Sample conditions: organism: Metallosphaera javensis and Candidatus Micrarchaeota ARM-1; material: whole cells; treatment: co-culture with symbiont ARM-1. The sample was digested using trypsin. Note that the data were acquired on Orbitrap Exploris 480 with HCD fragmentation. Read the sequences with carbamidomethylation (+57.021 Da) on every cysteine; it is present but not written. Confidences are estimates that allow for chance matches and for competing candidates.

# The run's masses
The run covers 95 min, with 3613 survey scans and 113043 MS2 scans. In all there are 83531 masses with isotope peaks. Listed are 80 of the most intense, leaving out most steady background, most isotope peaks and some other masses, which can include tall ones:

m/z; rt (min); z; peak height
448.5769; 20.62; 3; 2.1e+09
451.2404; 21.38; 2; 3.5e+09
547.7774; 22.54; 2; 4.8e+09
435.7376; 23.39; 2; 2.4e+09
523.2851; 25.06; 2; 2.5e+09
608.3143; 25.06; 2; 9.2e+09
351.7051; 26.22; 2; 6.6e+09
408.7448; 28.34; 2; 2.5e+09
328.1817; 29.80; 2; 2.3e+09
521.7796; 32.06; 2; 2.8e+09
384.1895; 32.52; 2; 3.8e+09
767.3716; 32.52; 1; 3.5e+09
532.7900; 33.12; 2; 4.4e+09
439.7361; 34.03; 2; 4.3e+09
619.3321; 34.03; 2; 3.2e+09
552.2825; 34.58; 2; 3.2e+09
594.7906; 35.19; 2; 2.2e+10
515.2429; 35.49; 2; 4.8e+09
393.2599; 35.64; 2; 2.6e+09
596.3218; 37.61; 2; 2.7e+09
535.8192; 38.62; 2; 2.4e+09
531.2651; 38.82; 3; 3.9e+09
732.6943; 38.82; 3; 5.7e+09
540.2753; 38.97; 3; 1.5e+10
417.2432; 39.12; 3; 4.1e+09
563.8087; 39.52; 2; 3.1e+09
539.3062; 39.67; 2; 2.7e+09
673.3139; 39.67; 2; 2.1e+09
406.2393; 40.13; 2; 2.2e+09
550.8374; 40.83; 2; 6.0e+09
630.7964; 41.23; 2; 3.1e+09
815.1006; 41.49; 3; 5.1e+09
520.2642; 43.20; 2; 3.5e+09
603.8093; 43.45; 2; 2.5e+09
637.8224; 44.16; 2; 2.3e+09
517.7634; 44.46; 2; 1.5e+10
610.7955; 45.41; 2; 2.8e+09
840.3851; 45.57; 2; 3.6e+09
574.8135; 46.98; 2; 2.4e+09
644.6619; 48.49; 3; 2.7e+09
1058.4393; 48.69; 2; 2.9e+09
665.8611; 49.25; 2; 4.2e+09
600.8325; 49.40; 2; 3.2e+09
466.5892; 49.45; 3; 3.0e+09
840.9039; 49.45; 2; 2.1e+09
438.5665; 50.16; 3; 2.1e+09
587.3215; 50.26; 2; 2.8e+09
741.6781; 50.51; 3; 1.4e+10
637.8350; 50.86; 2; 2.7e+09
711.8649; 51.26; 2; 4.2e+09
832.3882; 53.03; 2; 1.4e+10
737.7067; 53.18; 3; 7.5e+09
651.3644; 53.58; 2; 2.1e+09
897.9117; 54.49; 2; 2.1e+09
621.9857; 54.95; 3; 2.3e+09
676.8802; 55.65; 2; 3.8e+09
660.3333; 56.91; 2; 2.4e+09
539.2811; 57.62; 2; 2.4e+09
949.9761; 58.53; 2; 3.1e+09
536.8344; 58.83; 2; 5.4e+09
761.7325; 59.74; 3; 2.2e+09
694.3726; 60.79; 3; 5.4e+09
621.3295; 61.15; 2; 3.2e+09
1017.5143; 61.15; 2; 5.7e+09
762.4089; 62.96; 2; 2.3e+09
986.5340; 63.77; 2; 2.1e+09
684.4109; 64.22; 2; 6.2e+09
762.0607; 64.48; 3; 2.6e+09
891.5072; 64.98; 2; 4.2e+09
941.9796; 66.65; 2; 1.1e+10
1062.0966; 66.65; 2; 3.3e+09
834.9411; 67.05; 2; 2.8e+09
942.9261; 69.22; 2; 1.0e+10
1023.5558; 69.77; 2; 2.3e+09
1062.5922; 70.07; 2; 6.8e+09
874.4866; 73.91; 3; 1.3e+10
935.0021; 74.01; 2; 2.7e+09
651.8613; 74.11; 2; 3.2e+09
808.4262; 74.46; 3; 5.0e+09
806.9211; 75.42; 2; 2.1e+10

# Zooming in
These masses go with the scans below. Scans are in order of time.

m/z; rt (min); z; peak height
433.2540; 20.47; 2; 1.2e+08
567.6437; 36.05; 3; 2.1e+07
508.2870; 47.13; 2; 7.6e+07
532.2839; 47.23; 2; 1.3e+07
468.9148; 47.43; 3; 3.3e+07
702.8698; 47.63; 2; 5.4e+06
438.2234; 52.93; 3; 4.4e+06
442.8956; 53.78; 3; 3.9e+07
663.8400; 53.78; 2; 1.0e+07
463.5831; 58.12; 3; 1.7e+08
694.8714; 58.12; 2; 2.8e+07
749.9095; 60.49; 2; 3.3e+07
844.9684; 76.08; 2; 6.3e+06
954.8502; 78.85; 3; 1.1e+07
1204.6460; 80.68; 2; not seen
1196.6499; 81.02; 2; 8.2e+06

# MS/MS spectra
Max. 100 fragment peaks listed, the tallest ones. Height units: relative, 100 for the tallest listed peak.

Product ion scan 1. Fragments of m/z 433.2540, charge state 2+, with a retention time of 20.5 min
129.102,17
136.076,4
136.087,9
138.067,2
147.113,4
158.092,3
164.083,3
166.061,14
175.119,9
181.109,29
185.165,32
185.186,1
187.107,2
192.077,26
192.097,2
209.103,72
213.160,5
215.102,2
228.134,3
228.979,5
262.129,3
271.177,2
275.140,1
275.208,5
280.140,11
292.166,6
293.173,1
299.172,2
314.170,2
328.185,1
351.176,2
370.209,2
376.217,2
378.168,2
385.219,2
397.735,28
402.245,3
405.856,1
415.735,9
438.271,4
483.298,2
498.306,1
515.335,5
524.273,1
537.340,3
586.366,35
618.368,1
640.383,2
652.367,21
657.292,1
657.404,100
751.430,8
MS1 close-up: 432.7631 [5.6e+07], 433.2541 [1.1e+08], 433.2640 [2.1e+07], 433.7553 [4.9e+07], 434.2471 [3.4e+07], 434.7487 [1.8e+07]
Marked peaks:
175.119,y1
402.245,y3
515.335,y4
586.366,y5
657.404,y6
397.735,y7^2+
209.103,b2
280.140,b3
351.176,b4
158.092,y1-17
271.177,y2-17
385.219,y3-17
498.306,y4-17
640.383,y6-17
262.129,b3-18
181.109,a2
228.134,int. LN
299.172,int. ALN
370.209,int. AALN
Sequence: AHAALNLR
Match confidence: secure

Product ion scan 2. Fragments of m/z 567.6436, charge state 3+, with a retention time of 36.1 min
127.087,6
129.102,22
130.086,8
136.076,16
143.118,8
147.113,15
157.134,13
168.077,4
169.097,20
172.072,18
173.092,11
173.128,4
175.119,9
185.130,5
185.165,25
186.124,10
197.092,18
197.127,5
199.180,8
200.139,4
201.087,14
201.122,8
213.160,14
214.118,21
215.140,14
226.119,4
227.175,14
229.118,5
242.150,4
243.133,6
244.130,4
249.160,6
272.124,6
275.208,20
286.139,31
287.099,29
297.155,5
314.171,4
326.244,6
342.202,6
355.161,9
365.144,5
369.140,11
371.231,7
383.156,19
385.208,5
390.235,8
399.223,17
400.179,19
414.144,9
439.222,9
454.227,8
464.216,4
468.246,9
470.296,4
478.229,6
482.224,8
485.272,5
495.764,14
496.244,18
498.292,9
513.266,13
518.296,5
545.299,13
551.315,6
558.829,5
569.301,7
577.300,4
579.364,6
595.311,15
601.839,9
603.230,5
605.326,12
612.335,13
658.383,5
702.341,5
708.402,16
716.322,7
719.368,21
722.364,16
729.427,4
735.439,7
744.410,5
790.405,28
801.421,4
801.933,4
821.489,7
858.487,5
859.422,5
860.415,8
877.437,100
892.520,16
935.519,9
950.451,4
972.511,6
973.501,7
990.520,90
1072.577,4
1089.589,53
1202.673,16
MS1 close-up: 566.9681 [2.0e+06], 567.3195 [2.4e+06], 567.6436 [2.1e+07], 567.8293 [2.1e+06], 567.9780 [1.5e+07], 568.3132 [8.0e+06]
Marked peaks:
147.113,y1
275.208,y2
390.235,y3
518.296,y4
605.326,y5
719.368,y6
790.405,y7
877.437,y8
439.222,y8^2+
990.520,y9
495.764,y9^2+
1089.589,y10
545.299,y10^2+
1202.673,y11
601.839,y11^2+
658.383,y12^2+
744.410,y14^2+
801.421,y15^2+
214.118,b2
612.335,b6
129.102,y1-18
130.086,y1-17
702.341,y6-17
859.422,y8-18
860.415,y8-17
972.511,y9-18
973.501,y9-17
197.092,b2-17
369.140,b4-17
482.224,b5-17
595.311,b6-17
186.124,a2
172.072,int. NG
173.128,int. IS-28
185.165,int. LV-28
199.180,int. LL-28
201.122,int. IS
213.160,int. LV
227.175,int. LL
229.118,int. DL
244.130,int. DK
286.139,int. GDL
287.099,int. NGD
326.244,int. LLV
342.202,int. DLL
371.231,int. VISA
399.223,int. GDLL
Sequence: VNGDLLVISANSQDKK
Match confidence: secure

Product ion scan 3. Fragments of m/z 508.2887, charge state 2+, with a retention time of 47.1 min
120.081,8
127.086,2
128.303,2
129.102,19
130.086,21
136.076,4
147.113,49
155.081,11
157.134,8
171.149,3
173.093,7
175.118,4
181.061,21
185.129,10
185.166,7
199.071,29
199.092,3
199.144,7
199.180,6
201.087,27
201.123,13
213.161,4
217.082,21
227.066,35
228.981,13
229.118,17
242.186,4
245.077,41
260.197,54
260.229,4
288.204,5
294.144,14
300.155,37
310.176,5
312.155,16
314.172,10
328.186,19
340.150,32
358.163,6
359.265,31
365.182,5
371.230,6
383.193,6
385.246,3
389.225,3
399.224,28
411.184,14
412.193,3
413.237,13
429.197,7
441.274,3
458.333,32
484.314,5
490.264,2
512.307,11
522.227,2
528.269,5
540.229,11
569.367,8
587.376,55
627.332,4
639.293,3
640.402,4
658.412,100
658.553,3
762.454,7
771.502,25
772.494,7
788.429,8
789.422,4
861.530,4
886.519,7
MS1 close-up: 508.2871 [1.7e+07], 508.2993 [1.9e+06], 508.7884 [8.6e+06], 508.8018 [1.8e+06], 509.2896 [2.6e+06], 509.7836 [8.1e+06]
Marked peaks:
147.113,y1
260.197,y2
359.265,y3
458.333,y4
587.376,y5
658.412,y6
771.502,y7
886.519,y8
245.077,b2
358.163,b3
429.197,b4
129.102,y1-18
130.086,y1-17
242.186,y2-18
569.367,y5-18
640.402,y6-18
227.066,b2-18
340.150,b3-18
411.184,b4-18
540.229,b5-18
639.293,b6-18
217.082,a2
157.134,int. LA-28
171.149,int. VV-28
173.093,int. AE-28
185.129,int. LA
185.166,int. VI-28
199.144,int. VV
201.087,int. AE
201.123,int. DL-28
213.161,int. VI
229.118,int. DL
300.155,int. DLA
310.176,int. EVV-18
314.172,int. LAE
328.186,int. EVV
399.224,int. AEVV
413.237,int. LAEV
441.274,int. EVVI
Sequence: EDLAEVVIK
Match confidence: secure

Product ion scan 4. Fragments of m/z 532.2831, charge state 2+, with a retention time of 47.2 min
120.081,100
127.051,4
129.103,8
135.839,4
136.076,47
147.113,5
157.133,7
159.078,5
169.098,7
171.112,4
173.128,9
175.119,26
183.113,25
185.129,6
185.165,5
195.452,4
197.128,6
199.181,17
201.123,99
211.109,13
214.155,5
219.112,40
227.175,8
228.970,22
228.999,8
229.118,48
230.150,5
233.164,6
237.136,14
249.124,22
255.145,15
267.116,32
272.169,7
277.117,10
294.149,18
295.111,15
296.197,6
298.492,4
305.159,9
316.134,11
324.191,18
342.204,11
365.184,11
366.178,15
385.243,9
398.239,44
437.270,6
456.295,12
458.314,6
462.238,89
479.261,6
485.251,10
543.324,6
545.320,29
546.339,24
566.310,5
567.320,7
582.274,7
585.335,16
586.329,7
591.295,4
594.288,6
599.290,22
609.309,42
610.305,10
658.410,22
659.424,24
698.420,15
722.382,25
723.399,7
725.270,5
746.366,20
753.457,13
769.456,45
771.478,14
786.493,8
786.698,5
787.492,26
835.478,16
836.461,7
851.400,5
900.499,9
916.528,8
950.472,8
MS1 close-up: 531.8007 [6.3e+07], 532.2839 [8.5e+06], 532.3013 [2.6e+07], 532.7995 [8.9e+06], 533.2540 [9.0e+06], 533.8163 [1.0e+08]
Marked peaks:
175.119,y1
272.169,y2
456.295,y4
585.335,y5
698.420,y6
769.456,y7
900.499,y8
295.111,b2
255.145,y2-17
567.320,y5-18
267.116,a2
136.076,Imm-Y
Sequence: YMALELAPR
Match confidence: secure

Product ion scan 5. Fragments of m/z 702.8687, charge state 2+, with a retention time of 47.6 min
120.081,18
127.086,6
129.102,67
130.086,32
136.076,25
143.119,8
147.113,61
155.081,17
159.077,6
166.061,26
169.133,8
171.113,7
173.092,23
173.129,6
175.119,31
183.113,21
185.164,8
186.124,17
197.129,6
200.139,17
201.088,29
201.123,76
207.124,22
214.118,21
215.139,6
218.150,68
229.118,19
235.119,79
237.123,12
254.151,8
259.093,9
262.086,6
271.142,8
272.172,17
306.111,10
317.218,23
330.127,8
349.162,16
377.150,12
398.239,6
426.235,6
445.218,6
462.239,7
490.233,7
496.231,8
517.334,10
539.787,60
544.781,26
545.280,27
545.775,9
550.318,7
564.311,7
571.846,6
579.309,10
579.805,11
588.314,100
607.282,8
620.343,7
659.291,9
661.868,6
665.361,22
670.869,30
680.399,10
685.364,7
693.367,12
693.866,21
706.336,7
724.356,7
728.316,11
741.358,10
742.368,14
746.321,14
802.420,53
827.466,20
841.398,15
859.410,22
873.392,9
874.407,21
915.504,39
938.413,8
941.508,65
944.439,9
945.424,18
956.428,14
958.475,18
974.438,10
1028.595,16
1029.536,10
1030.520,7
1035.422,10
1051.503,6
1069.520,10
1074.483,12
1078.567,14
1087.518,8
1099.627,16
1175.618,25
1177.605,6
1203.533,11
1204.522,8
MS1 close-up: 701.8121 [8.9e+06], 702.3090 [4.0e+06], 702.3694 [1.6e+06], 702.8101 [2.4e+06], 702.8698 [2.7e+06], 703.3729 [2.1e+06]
Marked peaks:
175.119,y1
564.311,y4
665.361,y5
802.420,y6
915.504,y7
1028.595,y8
1099.627,y9
550.318,y9^2+
159.077,b2
306.111,b3
377.150,b4
490.233,b5
426.235,b5-64
462.239,a5
670.869,p-64^2+
693.866,p-18^2+
120.081,Imm-F
Sequence: TGM[Oxidation]ALLHTLFER
Match confidence: probable

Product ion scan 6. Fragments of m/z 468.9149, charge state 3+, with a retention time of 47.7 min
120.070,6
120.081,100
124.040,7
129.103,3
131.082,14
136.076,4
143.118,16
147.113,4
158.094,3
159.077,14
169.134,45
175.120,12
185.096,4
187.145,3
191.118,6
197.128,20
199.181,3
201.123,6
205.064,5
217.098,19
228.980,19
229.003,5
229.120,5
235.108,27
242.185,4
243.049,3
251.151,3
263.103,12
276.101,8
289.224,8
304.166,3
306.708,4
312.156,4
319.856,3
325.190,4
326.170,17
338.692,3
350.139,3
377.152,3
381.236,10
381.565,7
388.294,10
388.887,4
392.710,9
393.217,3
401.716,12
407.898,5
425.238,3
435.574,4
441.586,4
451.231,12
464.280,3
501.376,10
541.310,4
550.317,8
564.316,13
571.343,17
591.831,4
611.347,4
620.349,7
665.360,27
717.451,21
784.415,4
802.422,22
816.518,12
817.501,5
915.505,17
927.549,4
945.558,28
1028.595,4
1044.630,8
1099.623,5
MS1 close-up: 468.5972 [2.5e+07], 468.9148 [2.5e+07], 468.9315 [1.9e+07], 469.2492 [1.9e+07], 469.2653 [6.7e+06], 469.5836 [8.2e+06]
The same neutral mass as scan 5, in a different charge state and at about the same time. The peaks in common include scan 5's y1, y4, y5, y6, y7, y8, y9 and y9^2+.
Marked peaks:
175.120,y1
304.166,y2
451.231,y3
564.316,y4
665.360,y5
802.422,y6
401.716,y6^2+
915.505,y7
1028.595,y8
1099.623,y9
550.317,y9^2+
159.077,b2
377.152,b4
158.094,y1-17
784.415,y6-18
392.710,y6-18^2+
541.310,y9-18^2+
131.082,a2
276.101,int. GM[Oxidation]A
120.081,Imm-F
Sequence: TGM[Oxidation]ALLHTLFER
Match confidence: secure

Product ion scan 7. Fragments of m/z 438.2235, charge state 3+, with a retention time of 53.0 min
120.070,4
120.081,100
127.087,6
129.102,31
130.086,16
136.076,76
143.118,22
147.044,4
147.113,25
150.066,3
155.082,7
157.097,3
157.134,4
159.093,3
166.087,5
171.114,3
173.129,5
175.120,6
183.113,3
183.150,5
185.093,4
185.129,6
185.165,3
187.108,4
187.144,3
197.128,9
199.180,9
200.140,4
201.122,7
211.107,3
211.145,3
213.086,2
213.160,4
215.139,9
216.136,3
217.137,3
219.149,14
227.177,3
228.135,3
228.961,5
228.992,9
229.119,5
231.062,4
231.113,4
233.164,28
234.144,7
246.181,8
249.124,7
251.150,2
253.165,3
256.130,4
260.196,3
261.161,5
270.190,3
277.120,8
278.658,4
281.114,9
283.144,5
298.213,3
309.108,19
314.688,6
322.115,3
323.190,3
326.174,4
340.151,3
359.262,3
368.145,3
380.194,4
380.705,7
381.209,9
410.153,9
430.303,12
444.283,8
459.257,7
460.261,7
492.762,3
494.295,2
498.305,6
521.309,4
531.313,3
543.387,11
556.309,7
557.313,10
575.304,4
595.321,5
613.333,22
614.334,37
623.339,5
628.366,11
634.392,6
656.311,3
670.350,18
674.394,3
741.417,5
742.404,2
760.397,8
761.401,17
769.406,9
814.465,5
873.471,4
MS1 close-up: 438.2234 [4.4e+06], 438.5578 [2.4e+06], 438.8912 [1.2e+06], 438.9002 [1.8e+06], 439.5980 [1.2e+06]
Marked peaks:
147.113,y1
234.144,y2
381.209,y3
494.295,y4
623.339,y5
760.397,y6
380.705,y6^2+
873.471,y7
575.304,y9^2+
129.102,y1-18
130.086,y1-17
216.136,y2-18
492.762,y8-18^2+
283.144,a2
380.194,int. ELH
120.081,Imm-F
136.076,Imm-Y
Sequence: YFELHEIFSK
Match confidence: secure

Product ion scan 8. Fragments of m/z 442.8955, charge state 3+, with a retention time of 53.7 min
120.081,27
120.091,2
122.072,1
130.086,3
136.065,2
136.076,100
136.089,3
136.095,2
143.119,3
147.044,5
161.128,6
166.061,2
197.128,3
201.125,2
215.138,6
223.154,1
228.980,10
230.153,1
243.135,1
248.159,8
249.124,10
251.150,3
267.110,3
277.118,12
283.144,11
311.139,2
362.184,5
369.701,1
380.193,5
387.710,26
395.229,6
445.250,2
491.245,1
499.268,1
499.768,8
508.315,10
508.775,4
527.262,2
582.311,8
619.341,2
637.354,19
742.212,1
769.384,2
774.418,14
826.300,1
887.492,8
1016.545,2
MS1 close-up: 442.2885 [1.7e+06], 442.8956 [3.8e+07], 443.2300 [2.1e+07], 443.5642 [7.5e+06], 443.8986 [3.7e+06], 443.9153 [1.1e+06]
Marked peaks: -
Sequence: unidentified

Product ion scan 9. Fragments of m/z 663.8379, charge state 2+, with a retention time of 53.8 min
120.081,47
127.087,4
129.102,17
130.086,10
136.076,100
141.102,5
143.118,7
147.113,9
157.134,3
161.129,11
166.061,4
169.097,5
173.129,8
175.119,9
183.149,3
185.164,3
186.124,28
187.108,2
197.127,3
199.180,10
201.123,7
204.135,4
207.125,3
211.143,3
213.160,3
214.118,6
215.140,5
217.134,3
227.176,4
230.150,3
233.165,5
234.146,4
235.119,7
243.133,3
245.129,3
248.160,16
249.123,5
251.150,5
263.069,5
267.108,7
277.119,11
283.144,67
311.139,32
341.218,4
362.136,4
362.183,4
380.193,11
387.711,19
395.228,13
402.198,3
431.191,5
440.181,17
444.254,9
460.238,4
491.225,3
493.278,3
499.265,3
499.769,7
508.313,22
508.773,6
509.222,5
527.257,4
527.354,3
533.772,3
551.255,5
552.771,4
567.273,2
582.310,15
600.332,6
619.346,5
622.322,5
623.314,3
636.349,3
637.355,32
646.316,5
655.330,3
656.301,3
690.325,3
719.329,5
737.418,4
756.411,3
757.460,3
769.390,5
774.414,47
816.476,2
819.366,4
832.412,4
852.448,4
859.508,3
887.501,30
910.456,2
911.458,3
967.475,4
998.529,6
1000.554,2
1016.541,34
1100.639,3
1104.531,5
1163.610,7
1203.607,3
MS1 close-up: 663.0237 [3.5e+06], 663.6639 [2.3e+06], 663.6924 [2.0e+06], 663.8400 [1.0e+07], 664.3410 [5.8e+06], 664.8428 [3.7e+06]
Marked peaks: -
Sequence: none found

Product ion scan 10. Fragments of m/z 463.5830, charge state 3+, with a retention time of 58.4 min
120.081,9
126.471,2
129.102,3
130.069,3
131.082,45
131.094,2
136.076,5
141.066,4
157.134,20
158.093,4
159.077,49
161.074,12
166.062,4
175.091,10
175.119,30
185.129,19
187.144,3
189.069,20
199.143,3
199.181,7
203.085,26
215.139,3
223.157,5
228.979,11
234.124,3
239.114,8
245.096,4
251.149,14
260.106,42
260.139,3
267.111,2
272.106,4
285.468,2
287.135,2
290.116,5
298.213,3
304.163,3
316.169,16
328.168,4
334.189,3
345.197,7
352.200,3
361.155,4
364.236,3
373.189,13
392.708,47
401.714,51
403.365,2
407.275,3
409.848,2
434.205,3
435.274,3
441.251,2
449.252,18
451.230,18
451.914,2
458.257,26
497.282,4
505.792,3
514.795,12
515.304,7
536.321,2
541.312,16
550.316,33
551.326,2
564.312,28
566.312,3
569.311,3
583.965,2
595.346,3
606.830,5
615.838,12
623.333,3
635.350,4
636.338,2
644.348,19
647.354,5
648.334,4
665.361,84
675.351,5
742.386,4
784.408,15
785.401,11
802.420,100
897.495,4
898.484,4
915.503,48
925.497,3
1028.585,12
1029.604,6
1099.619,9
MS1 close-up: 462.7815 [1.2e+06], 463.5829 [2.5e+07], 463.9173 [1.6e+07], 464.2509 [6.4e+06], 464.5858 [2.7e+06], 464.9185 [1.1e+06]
Relative to scan 5, the neutral mass is about 16.00 Da lighter. The peaks in common include scan 5's y1, y4, y5, y6, y7, y8, y9 and y9^2+. Shifted by that mass: that scan's b3 to 290.116, b4 to 361.155.
Marked peaks:
175.119,y1
304.163,y2
451.230,y3
564.312,y4
665.361,y5
802.420,y6
401.714,y6^2+
915.503,y7
458.257,y7^2+
1028.585,y8
514.795,y8^2+
1099.619,y9
550.316,y9^2+
615.838,y10^2+
644.348,y11^2+
159.077,b2
290.116,b3
361.155,b4
158.093,y1-17
287.135,y2-17
434.205,y3-17
647.354,y5-18
648.334,y5-17
784.408,y6-18
785.401,y6-17
392.708,y6-18^2+
897.495,y7-18
898.484,y7-17
449.252,y7-18^2+
505.792,y8-18^2+
541.312,y9-18^2+
606.830,y10-18^2+
141.066,b2-18
272.106,b3-18
569.311,b6-18
131.082,a2
157.134,int. AL-28
161.074,int. GM-28
175.091,int. MA-28
185.129,int. AL
187.144,int. TL-28
189.069,int. GM
203.085,int. MA
215.139,int. TL
223.157,int. LH-28
239.114,int. HT
251.149,int. LH
260.106,int. GMA
298.213,int. ALL
316.169,int. MAL
334.189,int. LHT-18
352.200,int. LHT
364.236,int. LLH
373.189,int. GMAL
435.274,int. ALLH
120.081,Imm-F
Sequence: TGMALLHTLFER
Match confidence: secure

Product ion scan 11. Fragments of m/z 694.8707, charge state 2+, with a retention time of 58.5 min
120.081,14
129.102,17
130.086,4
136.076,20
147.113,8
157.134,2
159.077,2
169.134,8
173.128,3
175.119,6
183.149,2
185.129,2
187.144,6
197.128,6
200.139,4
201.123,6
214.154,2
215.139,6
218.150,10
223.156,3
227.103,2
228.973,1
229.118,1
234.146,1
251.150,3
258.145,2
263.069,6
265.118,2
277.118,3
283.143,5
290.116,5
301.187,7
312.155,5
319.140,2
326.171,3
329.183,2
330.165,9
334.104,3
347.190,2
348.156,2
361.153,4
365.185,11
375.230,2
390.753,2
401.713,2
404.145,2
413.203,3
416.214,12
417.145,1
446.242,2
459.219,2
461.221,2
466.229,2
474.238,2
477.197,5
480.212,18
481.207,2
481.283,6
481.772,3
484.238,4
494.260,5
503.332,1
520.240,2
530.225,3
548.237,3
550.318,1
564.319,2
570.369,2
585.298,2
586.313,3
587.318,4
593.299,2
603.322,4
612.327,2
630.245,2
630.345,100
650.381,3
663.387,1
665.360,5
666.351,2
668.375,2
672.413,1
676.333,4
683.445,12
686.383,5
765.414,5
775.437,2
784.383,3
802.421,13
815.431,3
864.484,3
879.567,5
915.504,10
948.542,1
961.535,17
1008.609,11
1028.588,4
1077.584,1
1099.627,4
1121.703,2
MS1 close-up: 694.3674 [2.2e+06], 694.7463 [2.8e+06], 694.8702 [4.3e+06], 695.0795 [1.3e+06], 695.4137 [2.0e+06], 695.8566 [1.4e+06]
Same neutral mass as scan 10, in a different charge state and at about the same time. The peaks in common include that scan's y4, y5, y6, y6^2+, y7, y8, y9 and y9^2+.
Marked peaks:
175.119,y1
564.319,y4
665.360,y5
802.421,y6
401.713,y6^2+
915.504,y7
1028.588,y8
1099.627,y9
550.318,y9^2+
159.077,b2
290.116,b3
361.153,b4
474.238,b5
587.318,b6
446.242,a5
120.081,Imm-F
Sequence: TGMALLHTLFER
Match confidence: probable
Probably mixed in: KLLLSGAPVEIPVDFKVEK/3 at m/z 694.75, with y1 147.113, b7 683.445, y6 765.414, y7 864.484, b9 879.567, y8 961.535, b10 1008.609

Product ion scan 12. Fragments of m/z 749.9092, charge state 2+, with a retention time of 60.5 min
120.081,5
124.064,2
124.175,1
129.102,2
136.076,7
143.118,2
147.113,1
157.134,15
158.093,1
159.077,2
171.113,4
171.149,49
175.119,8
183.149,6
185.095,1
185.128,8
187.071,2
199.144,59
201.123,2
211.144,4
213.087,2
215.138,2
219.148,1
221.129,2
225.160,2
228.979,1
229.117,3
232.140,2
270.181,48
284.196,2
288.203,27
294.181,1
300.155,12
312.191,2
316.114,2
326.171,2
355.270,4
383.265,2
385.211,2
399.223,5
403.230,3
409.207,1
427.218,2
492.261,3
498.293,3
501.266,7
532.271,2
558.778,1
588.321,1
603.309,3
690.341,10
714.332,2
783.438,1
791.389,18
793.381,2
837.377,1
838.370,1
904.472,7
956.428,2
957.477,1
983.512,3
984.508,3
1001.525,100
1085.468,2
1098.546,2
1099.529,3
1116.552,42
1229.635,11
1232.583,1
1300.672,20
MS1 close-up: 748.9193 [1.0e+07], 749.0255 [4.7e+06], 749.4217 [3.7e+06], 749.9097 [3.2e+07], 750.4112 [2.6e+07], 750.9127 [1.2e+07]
Marked peaks:
175.119,y1
288.203,y2
403.230,y3
532.271,y4
603.309,y5
690.341,y6
791.389,y7
904.472,y8
1001.525,y9
501.266,y9^2+
1116.552,y10
558.778,y10^2+
1229.635,y11
1300.672,y12
199.144,b2
270.181,b3
383.265,b4
498.293,b5
158.093,y1-17
983.512,y9-18
492.261,y9-18^2+
1098.546,y10-18
1099.529,y10-17
171.149,a2
355.270,a4
143.118,int. VA-28
157.134,int. AI-28
159.077,int. SA
171.113,int. VA
183.149,int. PL-28
185.128,int. AI
201.123,int. ID-28
211.144,int. PL
213.087,int. DP
215.138,int. LT
229.117,int. ID
284.196,int. VAI
294.181,int. PLT-18
300.155,int. AID
312.191,int. PLT
316.114,int. AED
326.171,int. IDP
399.223,int. VAID
427.218,int. DPLT
984.508,y9-18 isotope
Sequence: VVAIDPLTSAEDLR
Match confidence: secure

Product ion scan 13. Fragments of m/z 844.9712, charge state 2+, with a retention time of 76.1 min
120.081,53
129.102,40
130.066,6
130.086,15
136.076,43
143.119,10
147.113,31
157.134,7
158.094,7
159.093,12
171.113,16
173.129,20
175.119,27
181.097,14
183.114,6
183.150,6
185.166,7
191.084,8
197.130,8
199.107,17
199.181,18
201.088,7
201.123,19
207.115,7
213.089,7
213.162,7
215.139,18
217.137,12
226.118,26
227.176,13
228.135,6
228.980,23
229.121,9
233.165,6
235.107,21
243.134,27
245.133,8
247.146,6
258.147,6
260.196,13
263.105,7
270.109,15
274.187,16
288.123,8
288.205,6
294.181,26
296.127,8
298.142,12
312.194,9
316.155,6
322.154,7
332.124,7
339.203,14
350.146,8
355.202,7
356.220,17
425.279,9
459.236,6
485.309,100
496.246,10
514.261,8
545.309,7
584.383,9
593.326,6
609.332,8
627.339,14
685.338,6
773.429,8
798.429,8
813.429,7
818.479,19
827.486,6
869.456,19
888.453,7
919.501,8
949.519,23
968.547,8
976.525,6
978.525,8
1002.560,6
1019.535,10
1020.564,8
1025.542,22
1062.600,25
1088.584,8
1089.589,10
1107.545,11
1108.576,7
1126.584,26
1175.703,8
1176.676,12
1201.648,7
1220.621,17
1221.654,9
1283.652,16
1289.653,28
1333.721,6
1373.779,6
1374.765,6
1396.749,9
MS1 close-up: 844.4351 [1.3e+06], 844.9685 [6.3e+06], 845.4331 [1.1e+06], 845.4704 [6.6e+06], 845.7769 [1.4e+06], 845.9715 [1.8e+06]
Marked peaks:
147.113,y1
260.196,y2
485.309,y4
584.383,y5
818.479,y7
949.519,y8
1062.600,y9
1175.703,y10
1373.779,y12
201.123,b2
316.155,b3
514.261,b5
627.339,b6
129.102,y1-18
130.086,y1-17
183.114,b2-18
298.142,b3-18
496.246,b5-18
609.332,b6-18
1283.652,b12-18
173.129,a2
294.181,int. PTI-18
312.194,int. PTI
339.203,int. PQI
425.279,int. PTIL
120.081,Imm-F
Sequence: LSDPTILMSFVPQIK
Match confidence: secure

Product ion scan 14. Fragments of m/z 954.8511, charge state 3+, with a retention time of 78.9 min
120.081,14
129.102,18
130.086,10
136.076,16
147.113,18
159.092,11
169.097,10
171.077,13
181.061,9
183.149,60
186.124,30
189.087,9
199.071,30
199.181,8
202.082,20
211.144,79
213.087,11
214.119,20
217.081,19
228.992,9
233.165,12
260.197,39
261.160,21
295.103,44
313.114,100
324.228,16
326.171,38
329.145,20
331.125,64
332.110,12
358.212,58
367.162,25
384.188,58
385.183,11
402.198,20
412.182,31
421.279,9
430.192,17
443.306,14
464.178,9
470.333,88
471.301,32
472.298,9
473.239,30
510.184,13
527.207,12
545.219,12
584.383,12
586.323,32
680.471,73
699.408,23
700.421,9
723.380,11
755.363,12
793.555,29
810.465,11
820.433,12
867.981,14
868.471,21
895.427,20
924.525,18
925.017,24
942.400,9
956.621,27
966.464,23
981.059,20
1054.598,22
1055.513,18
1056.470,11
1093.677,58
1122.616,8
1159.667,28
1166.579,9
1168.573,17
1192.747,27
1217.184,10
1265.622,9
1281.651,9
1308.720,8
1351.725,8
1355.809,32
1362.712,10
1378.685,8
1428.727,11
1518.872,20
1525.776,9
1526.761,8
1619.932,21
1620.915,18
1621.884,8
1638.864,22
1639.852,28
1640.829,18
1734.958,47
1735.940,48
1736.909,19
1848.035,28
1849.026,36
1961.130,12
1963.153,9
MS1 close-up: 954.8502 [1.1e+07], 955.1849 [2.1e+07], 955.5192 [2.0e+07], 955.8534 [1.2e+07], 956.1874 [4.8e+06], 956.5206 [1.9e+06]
Marked peaks:
147.113,y1
260.197,y2
470.333,y4
680.471,y6
793.555,y7
956.621,y8
1093.677,y9
1192.747,y10
1355.809,y11
1518.872,y12
1619.932,y13
810.465,y13^2+
1734.958,y14
867.981,y14^2+
1848.035,y15
924.525,y15^2+
1961.130,y16
981.059,y16^2+
1054.598,y17^2+
1159.667,y19^2+
1217.184,y20^2+
217.081,b2
331.125,b3
430.192,b4
545.219,b5
755.363,b7
129.102,y1-18
130.086,y1-17
199.071,b2-18
313.114,b3-18
412.182,b4-18
527.207,b5-18
189.087,a2
402.198,a4
183.149,int. PL-28
186.124,int. NV-28
202.082,int. SN
211.144,int. PL
213.087,int. DP
214.119,int. NV
233.165,int. LF-28
261.160,int. LF
324.228,int. LPL
326.171,int. DPL
329.145,int. NVD
358.212,int. PLF
421.279,int. LPLP
473.239,int. DPLF
584.383,int. PLFLI
699.408,int. PLFLID
120.081,Imm-F
136.076,Imm-Y
1849.026,y15 isotope
Sequence: ESNVDPLFLIDTYYVHYLPLPILK
Match confidence: secure

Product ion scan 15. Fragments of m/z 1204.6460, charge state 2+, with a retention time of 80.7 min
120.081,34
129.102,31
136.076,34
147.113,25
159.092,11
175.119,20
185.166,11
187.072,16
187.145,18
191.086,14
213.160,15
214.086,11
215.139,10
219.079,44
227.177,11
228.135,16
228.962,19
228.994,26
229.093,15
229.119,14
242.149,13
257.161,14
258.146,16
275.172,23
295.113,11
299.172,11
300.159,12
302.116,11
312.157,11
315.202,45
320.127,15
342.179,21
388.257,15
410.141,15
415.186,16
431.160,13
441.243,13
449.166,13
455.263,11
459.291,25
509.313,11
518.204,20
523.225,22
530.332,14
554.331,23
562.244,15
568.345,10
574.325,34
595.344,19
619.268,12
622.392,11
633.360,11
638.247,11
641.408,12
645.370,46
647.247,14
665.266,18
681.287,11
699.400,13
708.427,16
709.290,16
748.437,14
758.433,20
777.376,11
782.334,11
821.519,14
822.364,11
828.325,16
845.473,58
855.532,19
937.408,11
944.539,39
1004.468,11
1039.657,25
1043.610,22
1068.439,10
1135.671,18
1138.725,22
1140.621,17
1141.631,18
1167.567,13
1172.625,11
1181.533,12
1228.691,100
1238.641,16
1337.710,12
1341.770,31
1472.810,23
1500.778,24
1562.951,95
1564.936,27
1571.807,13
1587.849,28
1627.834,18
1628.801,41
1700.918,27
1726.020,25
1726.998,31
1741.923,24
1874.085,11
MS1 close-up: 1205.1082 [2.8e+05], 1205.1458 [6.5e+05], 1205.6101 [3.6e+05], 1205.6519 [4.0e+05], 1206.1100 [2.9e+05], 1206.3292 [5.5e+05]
Marked peaks:
147.113,y1
315.202,y3
641.408,y7
855.532,y9
1039.657,y11
1138.725,y12
1562.951,y16
1726.020,y17
219.079,b2
320.127,b3
449.166,b4
129.102,y1-18
302.116,b3-18
431.160,b4-18
619.268,b6-64
665.266,b6-18
782.334,b7-64
828.325,b7-18
191.086,a2
312.157,int. PDV
595.344,int. PDVIVA
120.081,Imm-F
136.076,Imm-Y
Sequence: M[Oxidation]ATESFYPDVIVAILTGGVIPAK
Match confidence: secure

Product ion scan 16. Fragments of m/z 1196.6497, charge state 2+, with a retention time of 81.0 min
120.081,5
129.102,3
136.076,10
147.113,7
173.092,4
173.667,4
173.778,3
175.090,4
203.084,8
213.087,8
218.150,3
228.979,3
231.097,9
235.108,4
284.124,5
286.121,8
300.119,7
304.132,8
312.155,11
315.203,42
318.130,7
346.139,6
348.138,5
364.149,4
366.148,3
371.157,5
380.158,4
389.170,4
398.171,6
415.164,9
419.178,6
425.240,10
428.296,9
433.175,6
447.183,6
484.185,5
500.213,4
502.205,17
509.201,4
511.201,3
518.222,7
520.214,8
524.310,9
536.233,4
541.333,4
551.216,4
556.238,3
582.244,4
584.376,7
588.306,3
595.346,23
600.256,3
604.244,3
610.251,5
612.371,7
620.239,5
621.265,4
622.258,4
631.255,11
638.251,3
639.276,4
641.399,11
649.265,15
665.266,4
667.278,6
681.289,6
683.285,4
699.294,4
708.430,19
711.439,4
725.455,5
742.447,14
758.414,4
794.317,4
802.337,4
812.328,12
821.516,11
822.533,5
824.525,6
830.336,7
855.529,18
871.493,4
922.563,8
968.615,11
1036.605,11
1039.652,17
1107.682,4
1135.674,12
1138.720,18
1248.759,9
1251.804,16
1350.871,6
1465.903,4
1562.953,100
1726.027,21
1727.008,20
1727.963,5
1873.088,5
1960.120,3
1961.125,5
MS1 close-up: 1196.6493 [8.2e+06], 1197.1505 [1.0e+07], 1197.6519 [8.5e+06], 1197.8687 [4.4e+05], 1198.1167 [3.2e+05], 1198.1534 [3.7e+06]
Against scan 15, the neutral mass is about 15.99 Da lighter. The peaks in common include scan 15's y1, y3, y7, y9, y11, y12, y16 and y17. Shifted by that mass: that scan's b2 to 203.084, b3 to 304.132, b4 to 433.175.
Marked peaks:
147.113,y1
218.150,y2
315.203,y3
584.376,y6
641.399,y7
742.447,y8
855.529,y9
968.615,y10
1039.652,y11
1138.720,y12
1251.804,y13
1350.871,y14
1465.903,y15
1562.953,y16
1726.027,y17
1873.088,y18
1960.120,y19
203.084,b2
304.132,b3
433.175,b4
667.278,b6
830.336,b7
129.102,y1-18
286.121,b3-18
415.164,b4-18
649.265,b6-18
812.328,b7-18
175.090,a2
173.092,int. AT
213.087,int. PD
231.097,int. TE
235.108,int. SF
300.119,int. TES-18
312.155,int. PDV
318.130,int. TES
346.139,int. ESF-18
364.149,int. ESF
380.158,int. SFY-18
389.170,int. ATES
398.171,int. SFY
425.240,int. PDVI
524.310,int. PDVIV
595.346,int. PDVIVA
120.081,Imm-F
136.076,Imm-Y
1961.125,y19 isotope
Sequence: MATESFYPDVIVAILTGGVIPAK
Match confidence: secure

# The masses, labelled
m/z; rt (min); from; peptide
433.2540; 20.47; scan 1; AHAALNLR
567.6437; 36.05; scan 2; VNGDLLVISANSQDKK
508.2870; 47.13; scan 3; EDLAEVVIK
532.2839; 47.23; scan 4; YMALELAPR
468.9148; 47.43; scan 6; TGM[Oxidation]ALLHTLFER
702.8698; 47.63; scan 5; TGM[Oxidation]ALLHTLFER
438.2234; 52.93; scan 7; YFELHEIFSK
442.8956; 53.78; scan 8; unassigned
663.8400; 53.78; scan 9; unassigned
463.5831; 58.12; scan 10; TGMALLHTLFER
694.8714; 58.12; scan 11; TGMALLHTLFER
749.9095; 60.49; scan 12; VVAIDPLTSAEDLR
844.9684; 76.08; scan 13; LSDPTILMSFVPQIK
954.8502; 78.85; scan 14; ESNVDPLFLIDTYYVHYLPLPILK
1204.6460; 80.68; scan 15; M[Oxidation]ATESFYPDVIVAILTGGVIPAK
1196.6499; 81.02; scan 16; MATESFYPDVIVAILTGGVIPAK